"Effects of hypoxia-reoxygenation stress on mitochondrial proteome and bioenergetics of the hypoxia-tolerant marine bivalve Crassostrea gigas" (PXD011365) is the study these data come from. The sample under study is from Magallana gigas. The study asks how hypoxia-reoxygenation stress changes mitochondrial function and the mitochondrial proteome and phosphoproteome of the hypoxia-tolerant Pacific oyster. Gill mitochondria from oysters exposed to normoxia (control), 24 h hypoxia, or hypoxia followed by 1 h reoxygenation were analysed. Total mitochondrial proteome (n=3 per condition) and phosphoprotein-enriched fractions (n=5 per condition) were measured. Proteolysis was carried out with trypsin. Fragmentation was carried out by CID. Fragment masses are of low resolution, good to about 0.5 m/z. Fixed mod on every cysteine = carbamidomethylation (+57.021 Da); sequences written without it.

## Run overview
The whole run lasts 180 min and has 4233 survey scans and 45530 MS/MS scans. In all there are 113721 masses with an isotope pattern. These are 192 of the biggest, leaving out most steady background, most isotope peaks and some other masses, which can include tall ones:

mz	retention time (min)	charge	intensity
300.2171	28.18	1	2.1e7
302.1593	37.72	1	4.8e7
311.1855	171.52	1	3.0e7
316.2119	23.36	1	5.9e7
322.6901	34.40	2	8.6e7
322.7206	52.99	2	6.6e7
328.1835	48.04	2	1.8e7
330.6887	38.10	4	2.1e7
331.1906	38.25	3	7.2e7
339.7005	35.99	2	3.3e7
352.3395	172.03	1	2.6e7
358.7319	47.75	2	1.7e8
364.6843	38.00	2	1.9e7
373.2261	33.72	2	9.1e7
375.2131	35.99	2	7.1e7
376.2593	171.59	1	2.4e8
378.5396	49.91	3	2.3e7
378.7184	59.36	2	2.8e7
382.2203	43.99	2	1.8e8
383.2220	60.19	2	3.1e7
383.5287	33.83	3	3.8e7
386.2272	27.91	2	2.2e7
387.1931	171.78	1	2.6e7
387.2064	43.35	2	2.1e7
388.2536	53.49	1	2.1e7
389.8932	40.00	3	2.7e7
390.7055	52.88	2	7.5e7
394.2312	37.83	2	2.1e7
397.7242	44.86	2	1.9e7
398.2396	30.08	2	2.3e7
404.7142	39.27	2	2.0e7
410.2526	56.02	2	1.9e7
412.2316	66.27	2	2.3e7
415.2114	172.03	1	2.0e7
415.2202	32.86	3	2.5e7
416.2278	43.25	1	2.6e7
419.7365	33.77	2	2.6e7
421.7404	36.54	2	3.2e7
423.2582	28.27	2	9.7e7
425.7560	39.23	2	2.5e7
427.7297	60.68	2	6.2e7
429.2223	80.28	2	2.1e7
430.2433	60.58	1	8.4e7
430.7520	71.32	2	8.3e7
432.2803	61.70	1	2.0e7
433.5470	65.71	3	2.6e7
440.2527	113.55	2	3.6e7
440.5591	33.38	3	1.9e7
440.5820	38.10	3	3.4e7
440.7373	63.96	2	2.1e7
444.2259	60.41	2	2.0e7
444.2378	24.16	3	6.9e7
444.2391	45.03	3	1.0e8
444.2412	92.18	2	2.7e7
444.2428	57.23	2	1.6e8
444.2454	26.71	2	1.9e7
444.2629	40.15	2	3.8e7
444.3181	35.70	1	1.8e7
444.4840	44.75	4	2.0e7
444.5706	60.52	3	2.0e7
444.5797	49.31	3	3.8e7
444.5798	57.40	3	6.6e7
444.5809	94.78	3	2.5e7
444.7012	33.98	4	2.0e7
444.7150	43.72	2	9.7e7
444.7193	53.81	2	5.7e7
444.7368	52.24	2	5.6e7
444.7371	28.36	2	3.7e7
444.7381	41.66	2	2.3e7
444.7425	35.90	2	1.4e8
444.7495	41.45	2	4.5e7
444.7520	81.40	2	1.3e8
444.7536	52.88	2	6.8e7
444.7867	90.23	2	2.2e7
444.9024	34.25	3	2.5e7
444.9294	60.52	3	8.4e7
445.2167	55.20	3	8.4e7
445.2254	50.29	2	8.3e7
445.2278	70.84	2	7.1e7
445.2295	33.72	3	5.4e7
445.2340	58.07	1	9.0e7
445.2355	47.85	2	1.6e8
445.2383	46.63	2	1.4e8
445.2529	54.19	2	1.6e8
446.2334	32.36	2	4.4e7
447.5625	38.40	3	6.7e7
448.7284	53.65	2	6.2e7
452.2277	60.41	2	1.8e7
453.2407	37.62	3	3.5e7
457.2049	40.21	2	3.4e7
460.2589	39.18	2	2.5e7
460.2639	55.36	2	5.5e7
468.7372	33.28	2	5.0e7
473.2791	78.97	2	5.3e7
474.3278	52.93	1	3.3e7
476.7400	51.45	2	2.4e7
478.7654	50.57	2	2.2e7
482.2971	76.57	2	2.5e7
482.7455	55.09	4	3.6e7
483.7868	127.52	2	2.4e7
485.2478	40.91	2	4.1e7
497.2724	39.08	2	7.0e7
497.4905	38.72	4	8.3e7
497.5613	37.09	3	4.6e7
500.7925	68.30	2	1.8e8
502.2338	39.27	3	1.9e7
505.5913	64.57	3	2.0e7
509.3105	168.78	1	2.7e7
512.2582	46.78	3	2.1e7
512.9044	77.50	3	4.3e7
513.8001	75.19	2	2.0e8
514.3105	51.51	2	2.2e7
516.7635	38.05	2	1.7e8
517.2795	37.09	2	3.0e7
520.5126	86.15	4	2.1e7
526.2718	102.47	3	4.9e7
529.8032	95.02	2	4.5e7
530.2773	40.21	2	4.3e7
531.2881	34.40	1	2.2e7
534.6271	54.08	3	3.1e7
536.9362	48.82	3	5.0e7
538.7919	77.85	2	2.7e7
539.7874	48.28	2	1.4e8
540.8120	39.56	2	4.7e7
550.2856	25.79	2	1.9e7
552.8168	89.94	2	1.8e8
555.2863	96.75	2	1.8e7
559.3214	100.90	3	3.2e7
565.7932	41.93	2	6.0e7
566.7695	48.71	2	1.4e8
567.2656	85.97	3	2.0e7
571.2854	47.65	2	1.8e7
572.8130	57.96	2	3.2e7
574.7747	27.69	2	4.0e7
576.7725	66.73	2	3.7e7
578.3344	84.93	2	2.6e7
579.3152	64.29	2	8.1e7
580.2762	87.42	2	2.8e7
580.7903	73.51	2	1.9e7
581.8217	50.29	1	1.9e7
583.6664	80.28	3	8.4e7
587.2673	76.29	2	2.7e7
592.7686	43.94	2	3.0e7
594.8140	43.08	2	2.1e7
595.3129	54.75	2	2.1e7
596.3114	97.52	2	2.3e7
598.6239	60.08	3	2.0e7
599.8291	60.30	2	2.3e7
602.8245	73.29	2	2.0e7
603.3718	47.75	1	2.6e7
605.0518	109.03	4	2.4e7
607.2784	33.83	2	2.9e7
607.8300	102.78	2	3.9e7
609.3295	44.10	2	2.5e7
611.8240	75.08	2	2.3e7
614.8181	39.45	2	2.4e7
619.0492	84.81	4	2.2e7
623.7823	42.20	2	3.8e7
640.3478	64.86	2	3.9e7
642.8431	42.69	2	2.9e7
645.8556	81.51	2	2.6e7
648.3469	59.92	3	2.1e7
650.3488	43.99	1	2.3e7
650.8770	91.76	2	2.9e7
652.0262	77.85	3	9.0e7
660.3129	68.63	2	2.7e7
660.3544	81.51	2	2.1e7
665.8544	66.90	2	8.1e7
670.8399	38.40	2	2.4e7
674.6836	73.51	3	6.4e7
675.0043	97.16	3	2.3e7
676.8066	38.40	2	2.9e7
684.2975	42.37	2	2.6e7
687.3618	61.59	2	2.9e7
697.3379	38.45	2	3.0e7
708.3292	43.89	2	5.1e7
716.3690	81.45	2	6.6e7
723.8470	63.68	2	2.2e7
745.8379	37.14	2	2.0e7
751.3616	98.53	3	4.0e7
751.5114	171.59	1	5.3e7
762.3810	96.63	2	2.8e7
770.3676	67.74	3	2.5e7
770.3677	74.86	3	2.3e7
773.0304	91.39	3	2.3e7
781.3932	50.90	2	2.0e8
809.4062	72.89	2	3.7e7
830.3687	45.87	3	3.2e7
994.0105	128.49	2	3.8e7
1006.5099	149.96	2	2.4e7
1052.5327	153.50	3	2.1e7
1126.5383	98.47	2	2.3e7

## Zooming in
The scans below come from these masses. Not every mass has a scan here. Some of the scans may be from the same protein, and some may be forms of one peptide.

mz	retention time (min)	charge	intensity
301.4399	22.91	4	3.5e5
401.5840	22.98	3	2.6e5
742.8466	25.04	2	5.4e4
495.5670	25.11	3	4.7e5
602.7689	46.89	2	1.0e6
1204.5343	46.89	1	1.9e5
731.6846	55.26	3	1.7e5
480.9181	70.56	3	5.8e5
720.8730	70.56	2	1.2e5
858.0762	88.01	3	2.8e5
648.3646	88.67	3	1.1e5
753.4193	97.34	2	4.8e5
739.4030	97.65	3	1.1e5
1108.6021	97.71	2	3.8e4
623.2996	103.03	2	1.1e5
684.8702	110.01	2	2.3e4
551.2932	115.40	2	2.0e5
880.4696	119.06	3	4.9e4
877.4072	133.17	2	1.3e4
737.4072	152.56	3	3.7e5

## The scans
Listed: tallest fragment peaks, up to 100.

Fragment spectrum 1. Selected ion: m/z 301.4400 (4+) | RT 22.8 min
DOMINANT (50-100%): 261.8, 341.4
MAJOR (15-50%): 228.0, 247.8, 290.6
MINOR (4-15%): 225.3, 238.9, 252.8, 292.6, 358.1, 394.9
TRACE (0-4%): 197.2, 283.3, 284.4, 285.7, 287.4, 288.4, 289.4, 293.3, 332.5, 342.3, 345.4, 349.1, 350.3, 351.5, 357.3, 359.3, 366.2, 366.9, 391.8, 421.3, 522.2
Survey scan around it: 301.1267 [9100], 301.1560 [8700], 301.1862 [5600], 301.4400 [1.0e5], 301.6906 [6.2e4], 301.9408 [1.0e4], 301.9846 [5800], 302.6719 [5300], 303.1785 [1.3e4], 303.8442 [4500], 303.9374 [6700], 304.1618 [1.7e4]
Best hit: LHGITPARPLK
Confidence: probable
From: Large ribosomal subunit protein eL34 (A0A8W8NT75, Magallana gigas)
Peak labels:
mz,ion
228.0,y6^3
261.8,b5^2 or y7^3
292.6,y5^2
341.4,y6^2
357.3,y3
391.8,y7^2
421.3,b4
522.2,b5

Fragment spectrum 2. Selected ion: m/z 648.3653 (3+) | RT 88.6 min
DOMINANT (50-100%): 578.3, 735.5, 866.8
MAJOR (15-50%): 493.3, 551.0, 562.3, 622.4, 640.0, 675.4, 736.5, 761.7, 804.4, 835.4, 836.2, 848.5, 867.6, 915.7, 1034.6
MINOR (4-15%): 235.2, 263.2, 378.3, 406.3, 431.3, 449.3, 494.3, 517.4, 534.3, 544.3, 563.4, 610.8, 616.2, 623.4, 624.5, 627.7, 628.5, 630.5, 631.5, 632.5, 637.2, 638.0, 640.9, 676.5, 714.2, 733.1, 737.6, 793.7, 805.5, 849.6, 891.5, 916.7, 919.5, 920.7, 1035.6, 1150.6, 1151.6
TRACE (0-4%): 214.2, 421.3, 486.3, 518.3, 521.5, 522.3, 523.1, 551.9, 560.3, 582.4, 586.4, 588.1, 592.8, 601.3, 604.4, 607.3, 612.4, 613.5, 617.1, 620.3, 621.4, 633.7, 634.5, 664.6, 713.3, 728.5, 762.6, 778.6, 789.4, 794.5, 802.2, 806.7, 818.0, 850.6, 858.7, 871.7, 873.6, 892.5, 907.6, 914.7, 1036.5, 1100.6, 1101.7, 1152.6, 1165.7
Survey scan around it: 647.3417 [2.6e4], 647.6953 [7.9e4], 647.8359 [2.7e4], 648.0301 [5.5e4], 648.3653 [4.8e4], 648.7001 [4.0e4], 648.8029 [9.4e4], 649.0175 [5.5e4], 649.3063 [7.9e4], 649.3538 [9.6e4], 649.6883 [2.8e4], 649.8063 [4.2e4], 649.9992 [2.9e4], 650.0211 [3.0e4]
Best hit: no confident match

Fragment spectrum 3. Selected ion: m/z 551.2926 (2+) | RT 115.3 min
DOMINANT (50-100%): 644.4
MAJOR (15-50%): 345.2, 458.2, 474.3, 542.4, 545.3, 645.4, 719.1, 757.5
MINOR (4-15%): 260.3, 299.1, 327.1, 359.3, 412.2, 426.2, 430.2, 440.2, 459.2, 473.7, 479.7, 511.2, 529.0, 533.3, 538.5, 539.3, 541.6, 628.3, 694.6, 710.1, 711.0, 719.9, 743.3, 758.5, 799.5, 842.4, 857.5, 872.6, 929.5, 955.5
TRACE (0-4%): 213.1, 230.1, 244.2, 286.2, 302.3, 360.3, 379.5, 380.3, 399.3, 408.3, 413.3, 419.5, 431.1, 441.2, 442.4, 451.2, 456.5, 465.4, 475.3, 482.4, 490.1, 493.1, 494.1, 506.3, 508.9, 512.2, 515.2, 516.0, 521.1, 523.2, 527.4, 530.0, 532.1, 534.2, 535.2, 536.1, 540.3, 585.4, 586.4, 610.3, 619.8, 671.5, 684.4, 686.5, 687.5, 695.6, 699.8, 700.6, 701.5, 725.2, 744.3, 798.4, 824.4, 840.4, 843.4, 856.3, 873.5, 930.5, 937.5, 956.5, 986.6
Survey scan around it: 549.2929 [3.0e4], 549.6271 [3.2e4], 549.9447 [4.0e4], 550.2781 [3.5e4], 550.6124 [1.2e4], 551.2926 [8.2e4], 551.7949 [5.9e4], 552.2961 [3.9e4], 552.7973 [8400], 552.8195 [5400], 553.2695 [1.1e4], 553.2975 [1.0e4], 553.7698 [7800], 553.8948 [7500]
Best hit: N(deam)GGDIVADVLK
Confidence: secure
From: 2-hydroxyacyl-CoA lyase 2 (CGI_10016018, K1QG61, Magallana gigas)
Peak labels:
mz,ion
230.1,b3
260.3,y2
327.1,b4-H2O
345.2,b4
359.3,y3
360.3,y3 iso1
430.2,a5
440.2,b5-H2O
458.2,b5
459.2,b5 iso1
474.3,y4
475.3,y4 iso1
539.3,b6-H2O
542.4,p-H2O^2
545.3,y5
610.3,b7-H2O
628.3,b7
644.4,y6
645.4,y6 iso1
743.3,b8
744.3,b8 iso1
757.5,y7
758.5,y7 iso1
824.4,b9-H2O
842.4,b9
843.4,b9 iso1
872.6,y8
873.5,y8 iso1
929.5,y9
930.5,y9 iso1
955.5,b10
956.5,b10 iso1

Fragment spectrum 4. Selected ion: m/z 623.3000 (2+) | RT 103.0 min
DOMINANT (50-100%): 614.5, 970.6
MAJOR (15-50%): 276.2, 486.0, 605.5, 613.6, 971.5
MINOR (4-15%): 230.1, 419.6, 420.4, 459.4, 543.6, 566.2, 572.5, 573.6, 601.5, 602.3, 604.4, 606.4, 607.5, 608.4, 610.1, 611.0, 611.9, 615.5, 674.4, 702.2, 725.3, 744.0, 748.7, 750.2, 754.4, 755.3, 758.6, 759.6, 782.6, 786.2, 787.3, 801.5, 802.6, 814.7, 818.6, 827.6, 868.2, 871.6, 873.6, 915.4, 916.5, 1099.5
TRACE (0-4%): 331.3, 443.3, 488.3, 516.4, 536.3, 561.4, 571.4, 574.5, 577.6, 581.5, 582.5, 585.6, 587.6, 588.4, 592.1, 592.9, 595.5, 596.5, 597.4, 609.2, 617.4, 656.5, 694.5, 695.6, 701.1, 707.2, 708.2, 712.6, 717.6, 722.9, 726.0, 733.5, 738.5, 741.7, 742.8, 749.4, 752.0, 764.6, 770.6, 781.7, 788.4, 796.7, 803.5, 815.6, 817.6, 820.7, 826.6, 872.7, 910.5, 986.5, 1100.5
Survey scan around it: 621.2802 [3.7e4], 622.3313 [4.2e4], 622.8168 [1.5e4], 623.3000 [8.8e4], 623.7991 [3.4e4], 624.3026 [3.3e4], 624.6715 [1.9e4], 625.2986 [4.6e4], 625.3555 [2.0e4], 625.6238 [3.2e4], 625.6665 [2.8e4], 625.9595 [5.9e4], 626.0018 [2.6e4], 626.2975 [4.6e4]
Best hit: CDPDWIQALK
Confidence: secure
From: 2-hydroxyacyl-CoA lyase 2 (CGI_10016018, K1QG61, Magallana gigas)
Peak labels:
mz,ion
276.2,b2
331.3,y3
459.4,y4
486.0,y8^2
488.3,b4
572.5,y5
573.6,y5 iso1
614.5,p-H2O^2
674.4,b5
758.6,y6
759.6,y6 iso1
787.3,b6
788.4,b6 iso1
873.6,y7
915.4,b7
970.6,y8
971.5,y8 iso1
986.5,b8
1099.5,b9
1100.5,b9 iso1

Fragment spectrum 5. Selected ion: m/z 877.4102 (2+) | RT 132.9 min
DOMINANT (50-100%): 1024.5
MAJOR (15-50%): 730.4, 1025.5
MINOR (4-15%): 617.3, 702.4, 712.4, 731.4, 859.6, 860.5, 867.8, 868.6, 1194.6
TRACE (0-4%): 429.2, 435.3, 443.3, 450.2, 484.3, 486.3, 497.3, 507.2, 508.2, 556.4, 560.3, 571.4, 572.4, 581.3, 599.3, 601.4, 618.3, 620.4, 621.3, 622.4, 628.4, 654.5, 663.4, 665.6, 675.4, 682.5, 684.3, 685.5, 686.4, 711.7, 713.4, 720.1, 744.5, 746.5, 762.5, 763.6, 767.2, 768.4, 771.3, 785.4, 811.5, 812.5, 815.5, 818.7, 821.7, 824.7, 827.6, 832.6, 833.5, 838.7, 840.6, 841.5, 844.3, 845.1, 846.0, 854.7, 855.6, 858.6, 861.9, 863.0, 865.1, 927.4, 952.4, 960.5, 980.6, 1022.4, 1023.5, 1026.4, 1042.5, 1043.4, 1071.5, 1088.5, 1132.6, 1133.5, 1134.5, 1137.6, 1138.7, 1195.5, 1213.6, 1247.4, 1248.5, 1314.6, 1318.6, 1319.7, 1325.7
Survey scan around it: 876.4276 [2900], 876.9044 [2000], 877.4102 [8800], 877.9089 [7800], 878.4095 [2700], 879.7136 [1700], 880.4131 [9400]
Best hit: ALEDMGIPCFLGGM(ox)AR
Confidence: secure
From: 2-hydroxyacyl-CoA lyase 2 (CGI_10016018, K1QG61, Magallana gigas)
Peak labels:
mz,ion
507.2,y5
508.2,y5 iso1
560.3,b5
599.3,b6-H2O
617.3,b6
618.3,b6 iso1
620.4,y6
702.4,a7
712.4,b7-H2O
713.4,b7-H2O iso1
730.4,b7
731.4,b7 iso1
785.4,y14^2
868.6,p-H2O^2
1024.5,y9
1025.5,y9 iso1
1137.6,y10
1138.7,y10 iso1
1194.6,y11
1195.5,y11 iso1

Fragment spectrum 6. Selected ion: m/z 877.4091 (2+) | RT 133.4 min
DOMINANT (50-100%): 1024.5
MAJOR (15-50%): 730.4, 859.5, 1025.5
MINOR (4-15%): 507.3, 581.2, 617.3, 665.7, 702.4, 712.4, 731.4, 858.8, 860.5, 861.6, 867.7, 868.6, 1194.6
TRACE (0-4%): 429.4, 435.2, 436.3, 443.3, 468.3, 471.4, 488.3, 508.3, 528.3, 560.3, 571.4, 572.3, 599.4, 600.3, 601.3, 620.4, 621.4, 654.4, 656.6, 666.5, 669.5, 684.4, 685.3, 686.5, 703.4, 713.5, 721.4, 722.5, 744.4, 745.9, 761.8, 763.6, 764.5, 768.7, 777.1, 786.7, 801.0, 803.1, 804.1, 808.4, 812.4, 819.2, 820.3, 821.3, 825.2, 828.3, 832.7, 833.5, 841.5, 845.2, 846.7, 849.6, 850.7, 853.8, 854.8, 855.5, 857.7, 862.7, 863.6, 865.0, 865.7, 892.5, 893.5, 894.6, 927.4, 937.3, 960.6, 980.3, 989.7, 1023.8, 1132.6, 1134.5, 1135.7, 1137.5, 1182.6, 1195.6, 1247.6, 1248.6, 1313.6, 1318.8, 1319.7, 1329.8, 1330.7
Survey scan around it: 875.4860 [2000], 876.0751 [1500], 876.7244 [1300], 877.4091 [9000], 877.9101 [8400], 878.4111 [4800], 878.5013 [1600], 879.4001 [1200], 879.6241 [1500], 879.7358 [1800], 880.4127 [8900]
The same precursor as scan 5. The peaks in common include scan 5's b6, b7, y5, y6, y9, y10 and y11.
Best hit: ALEDMGIPCFLGGM(ox)AR
Confidence: secure
From: 2-hydroxyacyl-CoA lyase 2 (CGI_10016018, K1QG61, Magallana gigas)
Peak labels:
mz,ion
507.3,y5
508.3,y5 iso1
617.3,b6
620.4,y6
702.4,a7
712.4,b7-H2O
713.5,b7-H2O iso1
730.4,b7
731.4,b7 iso1
868.6,p-H2O^2
1024.5,y9
1025.5,y9 iso1
1134.5,b10
1135.7,b10 iso1
1137.5,y10
1194.6,y11
1195.6,y11 iso1
1247.6,b11
1248.6,b11 iso1

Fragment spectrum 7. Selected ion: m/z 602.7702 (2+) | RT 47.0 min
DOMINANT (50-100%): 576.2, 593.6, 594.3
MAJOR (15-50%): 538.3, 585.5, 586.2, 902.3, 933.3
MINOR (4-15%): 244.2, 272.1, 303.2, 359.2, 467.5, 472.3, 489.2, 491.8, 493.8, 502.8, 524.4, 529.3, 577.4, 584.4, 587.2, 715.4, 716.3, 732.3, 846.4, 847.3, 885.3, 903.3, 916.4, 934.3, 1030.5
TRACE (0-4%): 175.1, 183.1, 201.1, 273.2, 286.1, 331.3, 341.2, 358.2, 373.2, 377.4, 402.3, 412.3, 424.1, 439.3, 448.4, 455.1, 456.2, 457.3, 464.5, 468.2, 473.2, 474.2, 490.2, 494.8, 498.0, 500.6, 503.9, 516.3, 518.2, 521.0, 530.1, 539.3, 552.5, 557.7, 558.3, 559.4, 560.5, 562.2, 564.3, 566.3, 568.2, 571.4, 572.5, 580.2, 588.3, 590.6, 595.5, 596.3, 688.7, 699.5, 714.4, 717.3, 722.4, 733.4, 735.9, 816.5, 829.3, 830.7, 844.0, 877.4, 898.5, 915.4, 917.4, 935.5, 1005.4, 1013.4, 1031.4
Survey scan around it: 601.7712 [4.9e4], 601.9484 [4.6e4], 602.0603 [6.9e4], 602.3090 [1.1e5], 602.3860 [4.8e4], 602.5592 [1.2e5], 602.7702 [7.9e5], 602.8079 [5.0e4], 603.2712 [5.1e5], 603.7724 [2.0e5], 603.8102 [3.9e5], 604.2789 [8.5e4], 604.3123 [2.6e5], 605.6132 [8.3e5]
Best hit: (ac)-SAASNENWQR
Confidence: secure
From: 2-hydroxyacyl-CoA lyase 2 (CGI_10016018, K1QG61, Magallana gigas)
Peak labels:
mz,ion
175.1,y1
183.1,b2-H2O
201.1,b2
244.2,a3
272.1,b3
286.1,y2-NH3
303.2,y2
341.2,b4-H2O
359.2,b4
455.1,b5-H2O
472.3,y3-NH3
473.2,b5
474.2,b5 iso1
489.2,y3
490.2,y3 iso1
502.8,y8^2
529.3,y9-H2O^2
538.3,y9^2
593.6,p-H2O^2
715.4,y5-NH3
716.3,b7
717.3,b7 iso1
732.3,y5
733.4,y5 iso1
829.3,y6-NH3
846.4,y6
847.3,y6 iso1
885.3,b8-NH3
902.3,b8
903.3,b8 iso1
915.4,y7-H2O
916.4,y7-NH3
917.4,y7-NH3 iso1
933.3,y7
934.3,y7 iso1
1013.4,b9-NH3
1030.5,b9
1031.4,b9 iso1

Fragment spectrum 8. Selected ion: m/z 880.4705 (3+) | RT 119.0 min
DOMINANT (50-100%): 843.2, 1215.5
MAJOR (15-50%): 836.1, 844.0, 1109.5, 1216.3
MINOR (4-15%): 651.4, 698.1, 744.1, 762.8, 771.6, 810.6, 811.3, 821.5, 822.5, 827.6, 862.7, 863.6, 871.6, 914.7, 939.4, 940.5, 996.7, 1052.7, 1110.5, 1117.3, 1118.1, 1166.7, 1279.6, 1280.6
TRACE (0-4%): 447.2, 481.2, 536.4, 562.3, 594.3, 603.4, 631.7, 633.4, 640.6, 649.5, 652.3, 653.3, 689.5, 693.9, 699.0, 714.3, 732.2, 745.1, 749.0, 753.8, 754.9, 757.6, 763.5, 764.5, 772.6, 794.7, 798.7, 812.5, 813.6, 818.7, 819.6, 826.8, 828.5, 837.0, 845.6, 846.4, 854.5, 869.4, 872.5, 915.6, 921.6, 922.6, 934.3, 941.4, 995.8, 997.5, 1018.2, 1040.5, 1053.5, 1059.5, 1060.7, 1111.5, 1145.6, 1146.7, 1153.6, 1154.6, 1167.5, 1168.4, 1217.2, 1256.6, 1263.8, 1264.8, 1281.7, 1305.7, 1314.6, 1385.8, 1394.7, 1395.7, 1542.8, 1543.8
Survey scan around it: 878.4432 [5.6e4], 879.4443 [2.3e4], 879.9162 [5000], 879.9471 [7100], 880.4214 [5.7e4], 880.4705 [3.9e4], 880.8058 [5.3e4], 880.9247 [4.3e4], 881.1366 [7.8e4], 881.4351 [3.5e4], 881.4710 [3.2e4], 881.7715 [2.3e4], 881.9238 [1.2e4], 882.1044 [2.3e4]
Best hit: IPPVELYPEDTPTKPLNAQELFK
Confidence: secure
From: a variant or close relative of Peroxiredoxin-5 (CGI_10017617, K1PVC4, Magallana gigas)
Peak labels:
mz,ion
594.3,y10^2
744.1,y13^2
810.6,y21^3
843.2,y22^3
914.7,y16^2
1059.5,y9
1153.6,b10
1166.7,y20^2
1215.5,y21^2

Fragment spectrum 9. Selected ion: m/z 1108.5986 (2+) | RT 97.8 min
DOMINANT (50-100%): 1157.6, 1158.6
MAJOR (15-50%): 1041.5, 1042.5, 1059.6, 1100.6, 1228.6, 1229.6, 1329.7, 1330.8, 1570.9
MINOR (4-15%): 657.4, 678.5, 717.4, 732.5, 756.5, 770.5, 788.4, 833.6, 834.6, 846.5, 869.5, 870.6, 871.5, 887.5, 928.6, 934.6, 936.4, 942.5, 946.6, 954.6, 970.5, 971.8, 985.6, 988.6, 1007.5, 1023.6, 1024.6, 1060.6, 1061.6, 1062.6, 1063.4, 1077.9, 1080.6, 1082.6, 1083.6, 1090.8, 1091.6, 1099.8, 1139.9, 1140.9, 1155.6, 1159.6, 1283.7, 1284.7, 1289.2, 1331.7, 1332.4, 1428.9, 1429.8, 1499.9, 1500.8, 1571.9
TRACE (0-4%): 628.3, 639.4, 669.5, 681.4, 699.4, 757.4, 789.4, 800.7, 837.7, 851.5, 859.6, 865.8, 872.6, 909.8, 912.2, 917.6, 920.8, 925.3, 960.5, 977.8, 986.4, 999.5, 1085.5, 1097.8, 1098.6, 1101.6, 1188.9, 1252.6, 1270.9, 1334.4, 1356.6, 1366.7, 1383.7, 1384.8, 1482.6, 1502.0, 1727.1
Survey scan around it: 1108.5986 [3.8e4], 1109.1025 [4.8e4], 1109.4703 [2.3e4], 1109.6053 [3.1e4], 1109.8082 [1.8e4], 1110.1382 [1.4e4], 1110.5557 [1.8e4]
Best hit: MSGTIGVAAVTAGPGLTNTVTAVK
Confidence: secure
From: 2-hydroxyacyl-CoA lyase 2 (CGI_10016018, K1QG61, Magallana gigas)
Peak labels:
mz,ion
628.3,b7-H2O
699.4,b8-H2O
717.4,b8
732.5,y7
788.4,b9
789.4,b9 iso1
833.6,y8
834.6,y8 iso1
869.5,b10-H2O
870.6,b10-H2O iso1
887.5,b10
928.6,y9-H2O
946.6,y9
960.5,a11
970.5,b11-H2O
985.6,y10-H2O
988.6,b11
1041.5,b12-H2O
1042.5,b12-H2O iso1
1059.6,b12
1060.6,b12 iso1
1082.6,y11-H2O
1098.6,b13-H2O
1099.8,p-H2O^2
1100.6,y11
1101.6,y11 iso1
1157.6,y12
1158.6,y12 iso1
1228.6,y13
1229.6,y13 iso1
1252.6,b15-H2O
1329.7,y14
1330.8,y14 iso1
1383.7,b16
1384.8,b16 iso1
1428.9,y15
1429.8,y15 iso1
1499.9,y16
1500.8,y16 iso1
1570.9,y17
1571.9,y17 iso1

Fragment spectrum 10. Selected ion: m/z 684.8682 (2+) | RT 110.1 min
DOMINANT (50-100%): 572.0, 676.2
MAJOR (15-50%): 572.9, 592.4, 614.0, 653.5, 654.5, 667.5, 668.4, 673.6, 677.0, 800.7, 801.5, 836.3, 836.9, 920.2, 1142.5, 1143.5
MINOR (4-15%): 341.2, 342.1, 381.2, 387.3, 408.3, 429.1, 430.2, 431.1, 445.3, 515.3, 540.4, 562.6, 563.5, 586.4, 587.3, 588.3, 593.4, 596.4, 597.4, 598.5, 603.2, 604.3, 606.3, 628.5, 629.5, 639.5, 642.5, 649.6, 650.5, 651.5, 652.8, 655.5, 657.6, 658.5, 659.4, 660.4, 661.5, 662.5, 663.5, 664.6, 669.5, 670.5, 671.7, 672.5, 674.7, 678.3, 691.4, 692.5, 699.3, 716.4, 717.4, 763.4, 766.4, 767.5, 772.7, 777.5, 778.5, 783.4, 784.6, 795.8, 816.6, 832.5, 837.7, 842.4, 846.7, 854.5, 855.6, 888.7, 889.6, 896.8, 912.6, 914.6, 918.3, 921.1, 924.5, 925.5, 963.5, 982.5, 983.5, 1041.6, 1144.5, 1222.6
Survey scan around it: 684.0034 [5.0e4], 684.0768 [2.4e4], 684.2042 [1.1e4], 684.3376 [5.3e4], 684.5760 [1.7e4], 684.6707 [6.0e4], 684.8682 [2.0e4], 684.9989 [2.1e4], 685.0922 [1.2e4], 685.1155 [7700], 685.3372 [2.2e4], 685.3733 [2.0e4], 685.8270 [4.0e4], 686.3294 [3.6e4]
Best hit: LLCQYVFNLAK
Confidence: secure
From: AP-3 complex subunit beta (A0A8W8HUT0, Magallana gigas)
Peak labels:
mz,ion
387.3,b3
445.3,y4
515.3,b4
572.0,y9^2
592.4,y5
593.4,y5 iso1
628.5,y10^2
660.4,b5-H2O
661.5,b5-NH3
676.2,p-H2O^2
678.3,b5
691.4,y6
777.5,b6
854.5,y7
924.5,b7
982.5,y8
1142.5,y9
1143.5,y9 iso1
1222.6,b10

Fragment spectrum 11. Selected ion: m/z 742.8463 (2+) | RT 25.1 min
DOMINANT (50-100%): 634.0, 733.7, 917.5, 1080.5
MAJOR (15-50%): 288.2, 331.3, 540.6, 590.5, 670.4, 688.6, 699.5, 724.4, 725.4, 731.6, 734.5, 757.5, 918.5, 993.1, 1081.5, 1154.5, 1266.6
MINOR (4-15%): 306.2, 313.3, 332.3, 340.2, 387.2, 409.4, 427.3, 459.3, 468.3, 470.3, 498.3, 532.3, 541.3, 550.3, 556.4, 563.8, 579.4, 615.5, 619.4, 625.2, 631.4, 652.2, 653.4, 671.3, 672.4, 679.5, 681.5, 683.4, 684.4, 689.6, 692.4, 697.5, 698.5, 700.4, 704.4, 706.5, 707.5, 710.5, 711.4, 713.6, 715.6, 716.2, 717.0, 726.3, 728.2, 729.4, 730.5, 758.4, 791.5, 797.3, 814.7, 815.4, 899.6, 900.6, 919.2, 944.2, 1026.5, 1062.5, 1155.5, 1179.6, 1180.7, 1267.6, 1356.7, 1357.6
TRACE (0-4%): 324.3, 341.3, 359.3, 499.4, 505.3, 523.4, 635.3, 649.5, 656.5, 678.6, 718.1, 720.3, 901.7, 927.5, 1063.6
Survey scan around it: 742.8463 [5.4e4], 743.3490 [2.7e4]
Best hit: SMSVYCSPNKPSK
Confidence: secure
From: Calcium-transporting ATPase (A0A8W8KGA5, Magallana gigas)
Peak labels:
mz,ion
288.2,b3-H2O
306.2,b3
313.3,y3-H2O
331.3,y3
387.2,b4-H2O
459.3,y4
550.3,b5-H2O
590.5,y10^2
634.0,y11^2
670.4,y6
671.3,y6 iso1
699.5,y12^2
728.2,b6
729.4,b6 iso1
733.7,p-H2O^2
757.5,y7
758.4,y7 iso1
797.3,b7-H2O
815.4,b7
917.5,y8
918.5,y8 iso1
1026.5,b9
1062.5,y9-H2O
1080.5,y9
1081.5,y9 iso1
1154.5,b10
1155.5,b10 iso1
1179.6,y10
1180.7,y10 iso1
1266.6,y11
1267.6,y11 iso1

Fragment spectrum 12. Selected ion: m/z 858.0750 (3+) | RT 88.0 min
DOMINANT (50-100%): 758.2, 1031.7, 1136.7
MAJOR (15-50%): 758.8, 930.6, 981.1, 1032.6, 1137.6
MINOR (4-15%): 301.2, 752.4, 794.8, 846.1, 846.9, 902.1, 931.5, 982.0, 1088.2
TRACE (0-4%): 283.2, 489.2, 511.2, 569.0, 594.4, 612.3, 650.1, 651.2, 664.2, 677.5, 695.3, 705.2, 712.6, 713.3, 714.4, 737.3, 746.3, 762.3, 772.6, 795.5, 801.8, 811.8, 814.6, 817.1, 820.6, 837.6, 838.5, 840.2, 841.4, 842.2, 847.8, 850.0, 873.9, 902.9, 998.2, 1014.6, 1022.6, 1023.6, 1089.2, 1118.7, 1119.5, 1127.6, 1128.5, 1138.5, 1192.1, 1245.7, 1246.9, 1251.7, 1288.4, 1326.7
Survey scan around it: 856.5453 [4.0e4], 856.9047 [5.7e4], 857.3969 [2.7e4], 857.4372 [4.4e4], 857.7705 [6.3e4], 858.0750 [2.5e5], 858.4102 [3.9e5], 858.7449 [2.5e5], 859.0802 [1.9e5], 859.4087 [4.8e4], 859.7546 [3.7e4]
Best hit: N(deam)GQPITTGGNYETTYIEGASDKVR
Confidence: probable
From: Ig-like domain-containing protein (A0A8W8KSR3, Magallana gigas)
Peak labels:
mz,ion
301.2,b3
511.2,b5
612.3,b6
695.3,b7-H2O
758.2,y21^3
873.9,y15^2
902.1,y16^2
930.6,y17^2
981.1,y18^2
1031.7,y19^2
1088.2,y20^2
1127.6,y21-H2O^2
1136.7,y21^2

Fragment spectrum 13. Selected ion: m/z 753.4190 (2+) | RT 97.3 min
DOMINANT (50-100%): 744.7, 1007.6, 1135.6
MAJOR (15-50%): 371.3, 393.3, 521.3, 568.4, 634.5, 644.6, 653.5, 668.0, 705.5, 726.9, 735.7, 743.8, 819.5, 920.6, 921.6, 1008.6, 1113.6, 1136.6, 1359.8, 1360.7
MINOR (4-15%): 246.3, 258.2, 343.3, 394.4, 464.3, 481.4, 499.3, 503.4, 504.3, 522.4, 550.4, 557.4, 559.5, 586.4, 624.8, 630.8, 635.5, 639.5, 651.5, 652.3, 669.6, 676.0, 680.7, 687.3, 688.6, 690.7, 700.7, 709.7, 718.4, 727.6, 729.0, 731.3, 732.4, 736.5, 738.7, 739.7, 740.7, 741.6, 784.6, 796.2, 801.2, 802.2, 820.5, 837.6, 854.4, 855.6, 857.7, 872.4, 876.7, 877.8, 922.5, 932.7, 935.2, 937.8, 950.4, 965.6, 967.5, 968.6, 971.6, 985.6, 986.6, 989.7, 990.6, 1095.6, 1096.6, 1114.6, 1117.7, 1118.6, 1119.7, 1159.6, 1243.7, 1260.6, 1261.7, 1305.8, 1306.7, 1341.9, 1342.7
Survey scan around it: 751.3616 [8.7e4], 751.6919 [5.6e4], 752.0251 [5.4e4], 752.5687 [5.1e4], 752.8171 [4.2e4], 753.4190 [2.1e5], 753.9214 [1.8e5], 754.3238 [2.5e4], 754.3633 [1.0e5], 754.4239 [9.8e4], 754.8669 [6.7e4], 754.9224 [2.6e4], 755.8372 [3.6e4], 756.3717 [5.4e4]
Best hit: SLGLQSTNALQFVK
Confidence: secure
From: Ubiquinone biosynthesis monooxygenase COQ6, mitochondrial (A0A8W8HUR3, Magallana gigas)
Peak labels:
mz,ion
246.3,y2
258.2,b3
343.3,a4
371.3,b4
393.3,y3
394.4,y3 iso1
481.4,b5-H2O
499.3,b5
503.4,y4-H2O
521.3,y4
522.4,y4 iso1
559.5,y10-H2O^2
568.4,b6-H2O or y10^2
586.4,b6
624.8,y11^2
634.5,y5
644.6,y12-H2O^2
653.5,y12^2
687.3,b7
705.5,y6
744.7,p-H2O^2
819.5,y7
820.5,y7 iso1
854.4,b9-H2O
872.4,b9
920.6,y8
921.6,y8 iso1
967.5,b10-H2O
985.6,b10
986.6,b10 iso1
989.7,y9-H2O
990.6,y9-NH3
1007.6,y9
1008.6,y9 iso1
1095.6,b11-H2O
1113.6,b11
1114.6,b11 iso1
1117.7,y10-H2O
1118.6,y10-NH3
1119.7,y10-NH3 iso1
1135.6,y10
1136.6,y10 iso1
1243.7,b12-NH3
1260.6,b12
1261.7,b12 iso1
1305.8,y12
1306.7,y12 iso1
1342.7,b13-NH3
1359.8,b13
1360.7,b13 iso1

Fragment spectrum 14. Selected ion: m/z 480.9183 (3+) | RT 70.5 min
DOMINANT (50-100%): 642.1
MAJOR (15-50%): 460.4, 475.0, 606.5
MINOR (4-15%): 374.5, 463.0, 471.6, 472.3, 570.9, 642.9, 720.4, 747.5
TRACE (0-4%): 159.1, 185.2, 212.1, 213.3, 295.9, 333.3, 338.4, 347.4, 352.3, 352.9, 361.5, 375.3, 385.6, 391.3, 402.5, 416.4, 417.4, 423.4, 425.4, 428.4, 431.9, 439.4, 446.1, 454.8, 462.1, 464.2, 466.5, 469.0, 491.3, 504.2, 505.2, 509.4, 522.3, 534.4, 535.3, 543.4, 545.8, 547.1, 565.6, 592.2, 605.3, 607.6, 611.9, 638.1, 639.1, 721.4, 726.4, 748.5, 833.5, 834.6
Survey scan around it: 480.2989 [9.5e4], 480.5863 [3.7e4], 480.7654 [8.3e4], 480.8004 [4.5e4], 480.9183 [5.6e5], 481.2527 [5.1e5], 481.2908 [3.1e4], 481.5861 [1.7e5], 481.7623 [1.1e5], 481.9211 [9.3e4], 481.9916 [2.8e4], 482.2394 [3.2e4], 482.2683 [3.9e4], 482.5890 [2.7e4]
Best hit: GTAAAHVIQQMWK
Confidence: secure
From: Calcium-transporting ATPase (A0A8W8KGA5, Magallana gigas)
Peak labels:
mz,ion
212.1,b3-H2O
417.4,y6^2
475.0,p-H2O^3
491.3,b6-H2O
535.3,y8^2
570.9,y9^2
592.2,y4
606.5,y10^2
642.1,y11^2
720.4,y5
833.5,y6
834.6,y6 iso1

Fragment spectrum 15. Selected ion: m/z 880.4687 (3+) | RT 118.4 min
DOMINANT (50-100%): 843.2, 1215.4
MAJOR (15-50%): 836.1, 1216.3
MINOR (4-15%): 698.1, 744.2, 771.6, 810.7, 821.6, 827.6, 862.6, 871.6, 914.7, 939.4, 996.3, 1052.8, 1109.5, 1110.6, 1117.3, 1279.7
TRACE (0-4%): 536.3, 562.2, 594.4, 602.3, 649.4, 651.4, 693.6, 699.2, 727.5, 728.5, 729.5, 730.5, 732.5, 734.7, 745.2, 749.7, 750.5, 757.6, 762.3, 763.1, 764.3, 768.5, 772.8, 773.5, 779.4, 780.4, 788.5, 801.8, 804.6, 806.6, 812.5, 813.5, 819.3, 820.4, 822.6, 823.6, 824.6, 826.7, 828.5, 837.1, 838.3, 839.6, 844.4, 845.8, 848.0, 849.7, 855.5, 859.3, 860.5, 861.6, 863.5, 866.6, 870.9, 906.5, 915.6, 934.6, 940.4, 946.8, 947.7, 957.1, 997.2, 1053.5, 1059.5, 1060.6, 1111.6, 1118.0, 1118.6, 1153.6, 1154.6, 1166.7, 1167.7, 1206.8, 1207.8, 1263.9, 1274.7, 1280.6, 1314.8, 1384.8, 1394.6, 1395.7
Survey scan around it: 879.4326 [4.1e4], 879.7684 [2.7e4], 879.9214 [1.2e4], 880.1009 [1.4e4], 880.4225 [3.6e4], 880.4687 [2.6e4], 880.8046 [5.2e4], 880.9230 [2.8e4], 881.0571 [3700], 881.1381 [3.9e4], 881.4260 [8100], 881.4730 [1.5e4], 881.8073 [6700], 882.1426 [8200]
The same precursor as scan 8. The peaks in common include scan 8's b10, y9, y13^2, y16^2, y20^2, y21^2, y21^3 and y22^3.
Best hit: IPPVELYPEDTPTKPLNAQELFK
Confidence: secure
From: a variant or close relative of Peroxiredoxin-5 (CGI_10017617, K1PVC4, Magallana gigas)
Peak labels:
mz,ion
744.2,y13^2
810.7,y21^3
812.5,b7
813.5,b7 iso1
843.2,y22^3
914.7,y16^2
996.3,y17^2
1059.5,y9
1060.6,y9 iso1
1153.6,b10
1154.6,b10 iso1
1166.7,y20^2
1215.4,y21^2

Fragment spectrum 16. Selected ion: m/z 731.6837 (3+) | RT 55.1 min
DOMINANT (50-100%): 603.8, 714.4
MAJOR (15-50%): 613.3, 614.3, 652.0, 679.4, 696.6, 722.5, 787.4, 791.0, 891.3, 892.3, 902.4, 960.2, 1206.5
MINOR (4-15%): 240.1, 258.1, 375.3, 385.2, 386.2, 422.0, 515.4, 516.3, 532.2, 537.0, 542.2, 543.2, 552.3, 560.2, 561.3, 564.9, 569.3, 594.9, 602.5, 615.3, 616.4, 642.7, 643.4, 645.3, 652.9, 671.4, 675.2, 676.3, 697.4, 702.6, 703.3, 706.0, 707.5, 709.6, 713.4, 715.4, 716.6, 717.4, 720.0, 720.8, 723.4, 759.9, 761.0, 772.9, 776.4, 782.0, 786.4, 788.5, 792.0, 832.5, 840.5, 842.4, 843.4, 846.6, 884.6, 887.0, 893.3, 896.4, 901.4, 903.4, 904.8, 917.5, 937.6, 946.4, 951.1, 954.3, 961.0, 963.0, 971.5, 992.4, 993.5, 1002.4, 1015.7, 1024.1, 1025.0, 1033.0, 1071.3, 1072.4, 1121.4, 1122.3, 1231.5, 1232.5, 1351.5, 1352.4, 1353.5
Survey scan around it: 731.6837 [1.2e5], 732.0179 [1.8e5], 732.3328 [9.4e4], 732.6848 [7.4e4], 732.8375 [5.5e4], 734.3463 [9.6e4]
Best hit: IRDEMMDTETEKTPLQQK
Confidence: probable
From: Calcium-transporting ATPase (A0A8W8KGA5, Magallana gigas)
Peak labels:
mz,ion
537.0,y9^2
561.3,b9^2
603.8,y15^3
613.3,y5
614.3,y5 iso1
645.3,b5
652.0,y11^2
714.4,y6
715.4,y6 iso1
776.4,b6
782.0,b13-H2O^2
791.0,b13^2
840.5,y14^2
842.4,y7
843.4,y7 iso1
891.3,b7
892.3,b7 iso1
904.8,y15^2
951.1,b16-H2O^2
960.2,b16^2
971.5,y8
992.4,b8
1024.1,b17^2
1121.4,b9
1122.3,b9 iso1
1351.5,b11
1352.4,b11 iso1

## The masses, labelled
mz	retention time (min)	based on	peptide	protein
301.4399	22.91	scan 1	LHGITPARPLK	Large ribosomal subunit protein eL34 (A0A8W8NT75)
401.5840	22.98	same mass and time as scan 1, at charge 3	LHGITPARPLK	Large ribosomal subunit protein eL34 (A0A8W8NT75)
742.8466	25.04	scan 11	SMSVYCSPNKPSK	Calcium-transporting ATPase (A0A8W8KGA5)
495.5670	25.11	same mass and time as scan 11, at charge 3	SMSVYCSPNKPSK	Calcium-transporting ATPase (A0A8W8KGA5)
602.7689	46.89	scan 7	(ac)-SAASNENWQR	2-hydroxyacyl-CoA lyase 2 (K1QG61)
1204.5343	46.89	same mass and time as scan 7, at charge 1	(ac)-SAASNENWQR	2-hydroxyacyl-CoA lyase 2 (K1QG61)
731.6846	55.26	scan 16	IRDEMMDTETEKTPLQQK	Calcium-transporting ATPase (A0A8W8KGA5)
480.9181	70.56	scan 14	GTAAAHVIQQMWK	Calcium-transporting ATPase (A0A8W8KGA5)
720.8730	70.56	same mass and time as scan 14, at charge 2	GTAAAHVIQQMWK	Calcium-transporting ATPase (A0A8W8KGA5)
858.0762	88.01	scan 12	N(deam)GQPITTGGNYETTYIEGASDKVR	Ig-like domain-containing protein (A0A8W8KSR3)
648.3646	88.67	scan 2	unknown	-
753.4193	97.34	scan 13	SLGLQSTNALQFVK	Ubiquinone biosynthesis monooxygenase COQ6, mitochondrial (A0A8W8HUR3)
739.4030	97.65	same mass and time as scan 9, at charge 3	MSGTIGVAAVTAGPGLTNTVTAVK	2-hydroxyacyl-CoA lyase 2 (K1QG61)
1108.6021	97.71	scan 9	MSGTIGVAAVTAGPGLTNTVTAVK	2-hydroxyacyl-CoA lyase 2 (K1QG61)
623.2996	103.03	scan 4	CDPDWIQALK	2-hydroxyacyl-CoA lyase 2 (K1QG61)
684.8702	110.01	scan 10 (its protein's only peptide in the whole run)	LLCQYVFNLAK	AP-3 complex subunit beta (A0A8W8HUT0) (rests on one peptide)
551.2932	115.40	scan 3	N(deam)GGDIVADVLK	2-hydroxyacyl-CoA lyase 2 (K1QG61)
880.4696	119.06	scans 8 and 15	IPPVELYPEDTPTKPLNAQELFK	a variant or close relative of Peroxiredoxin-5 (K1PVC4)
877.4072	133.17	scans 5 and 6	ALEDMGIPCFLGGM(ox)AR	2-hydroxyacyl-CoA lyase 2 (K1QG61)
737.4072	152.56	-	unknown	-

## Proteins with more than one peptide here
- Scans 3, 4, 5, 6, 7 and 9: 5 peptides of 2-hydroxyacyl-CoA lyase 2 (CGI_10016018, K1QG61, Magallana gigas). These scans cover residues 2-11, 53-63, 111-134, 308-323 and 420-429 of its 638 residues.
- Scans 11, 14 and 16: 3 peptides of Calcium-transporting ATPase (A0A8W8KGA5, Magallana gigas). These scans cover residues 235-252, 468-480 and 493-505 of its 1020 residues.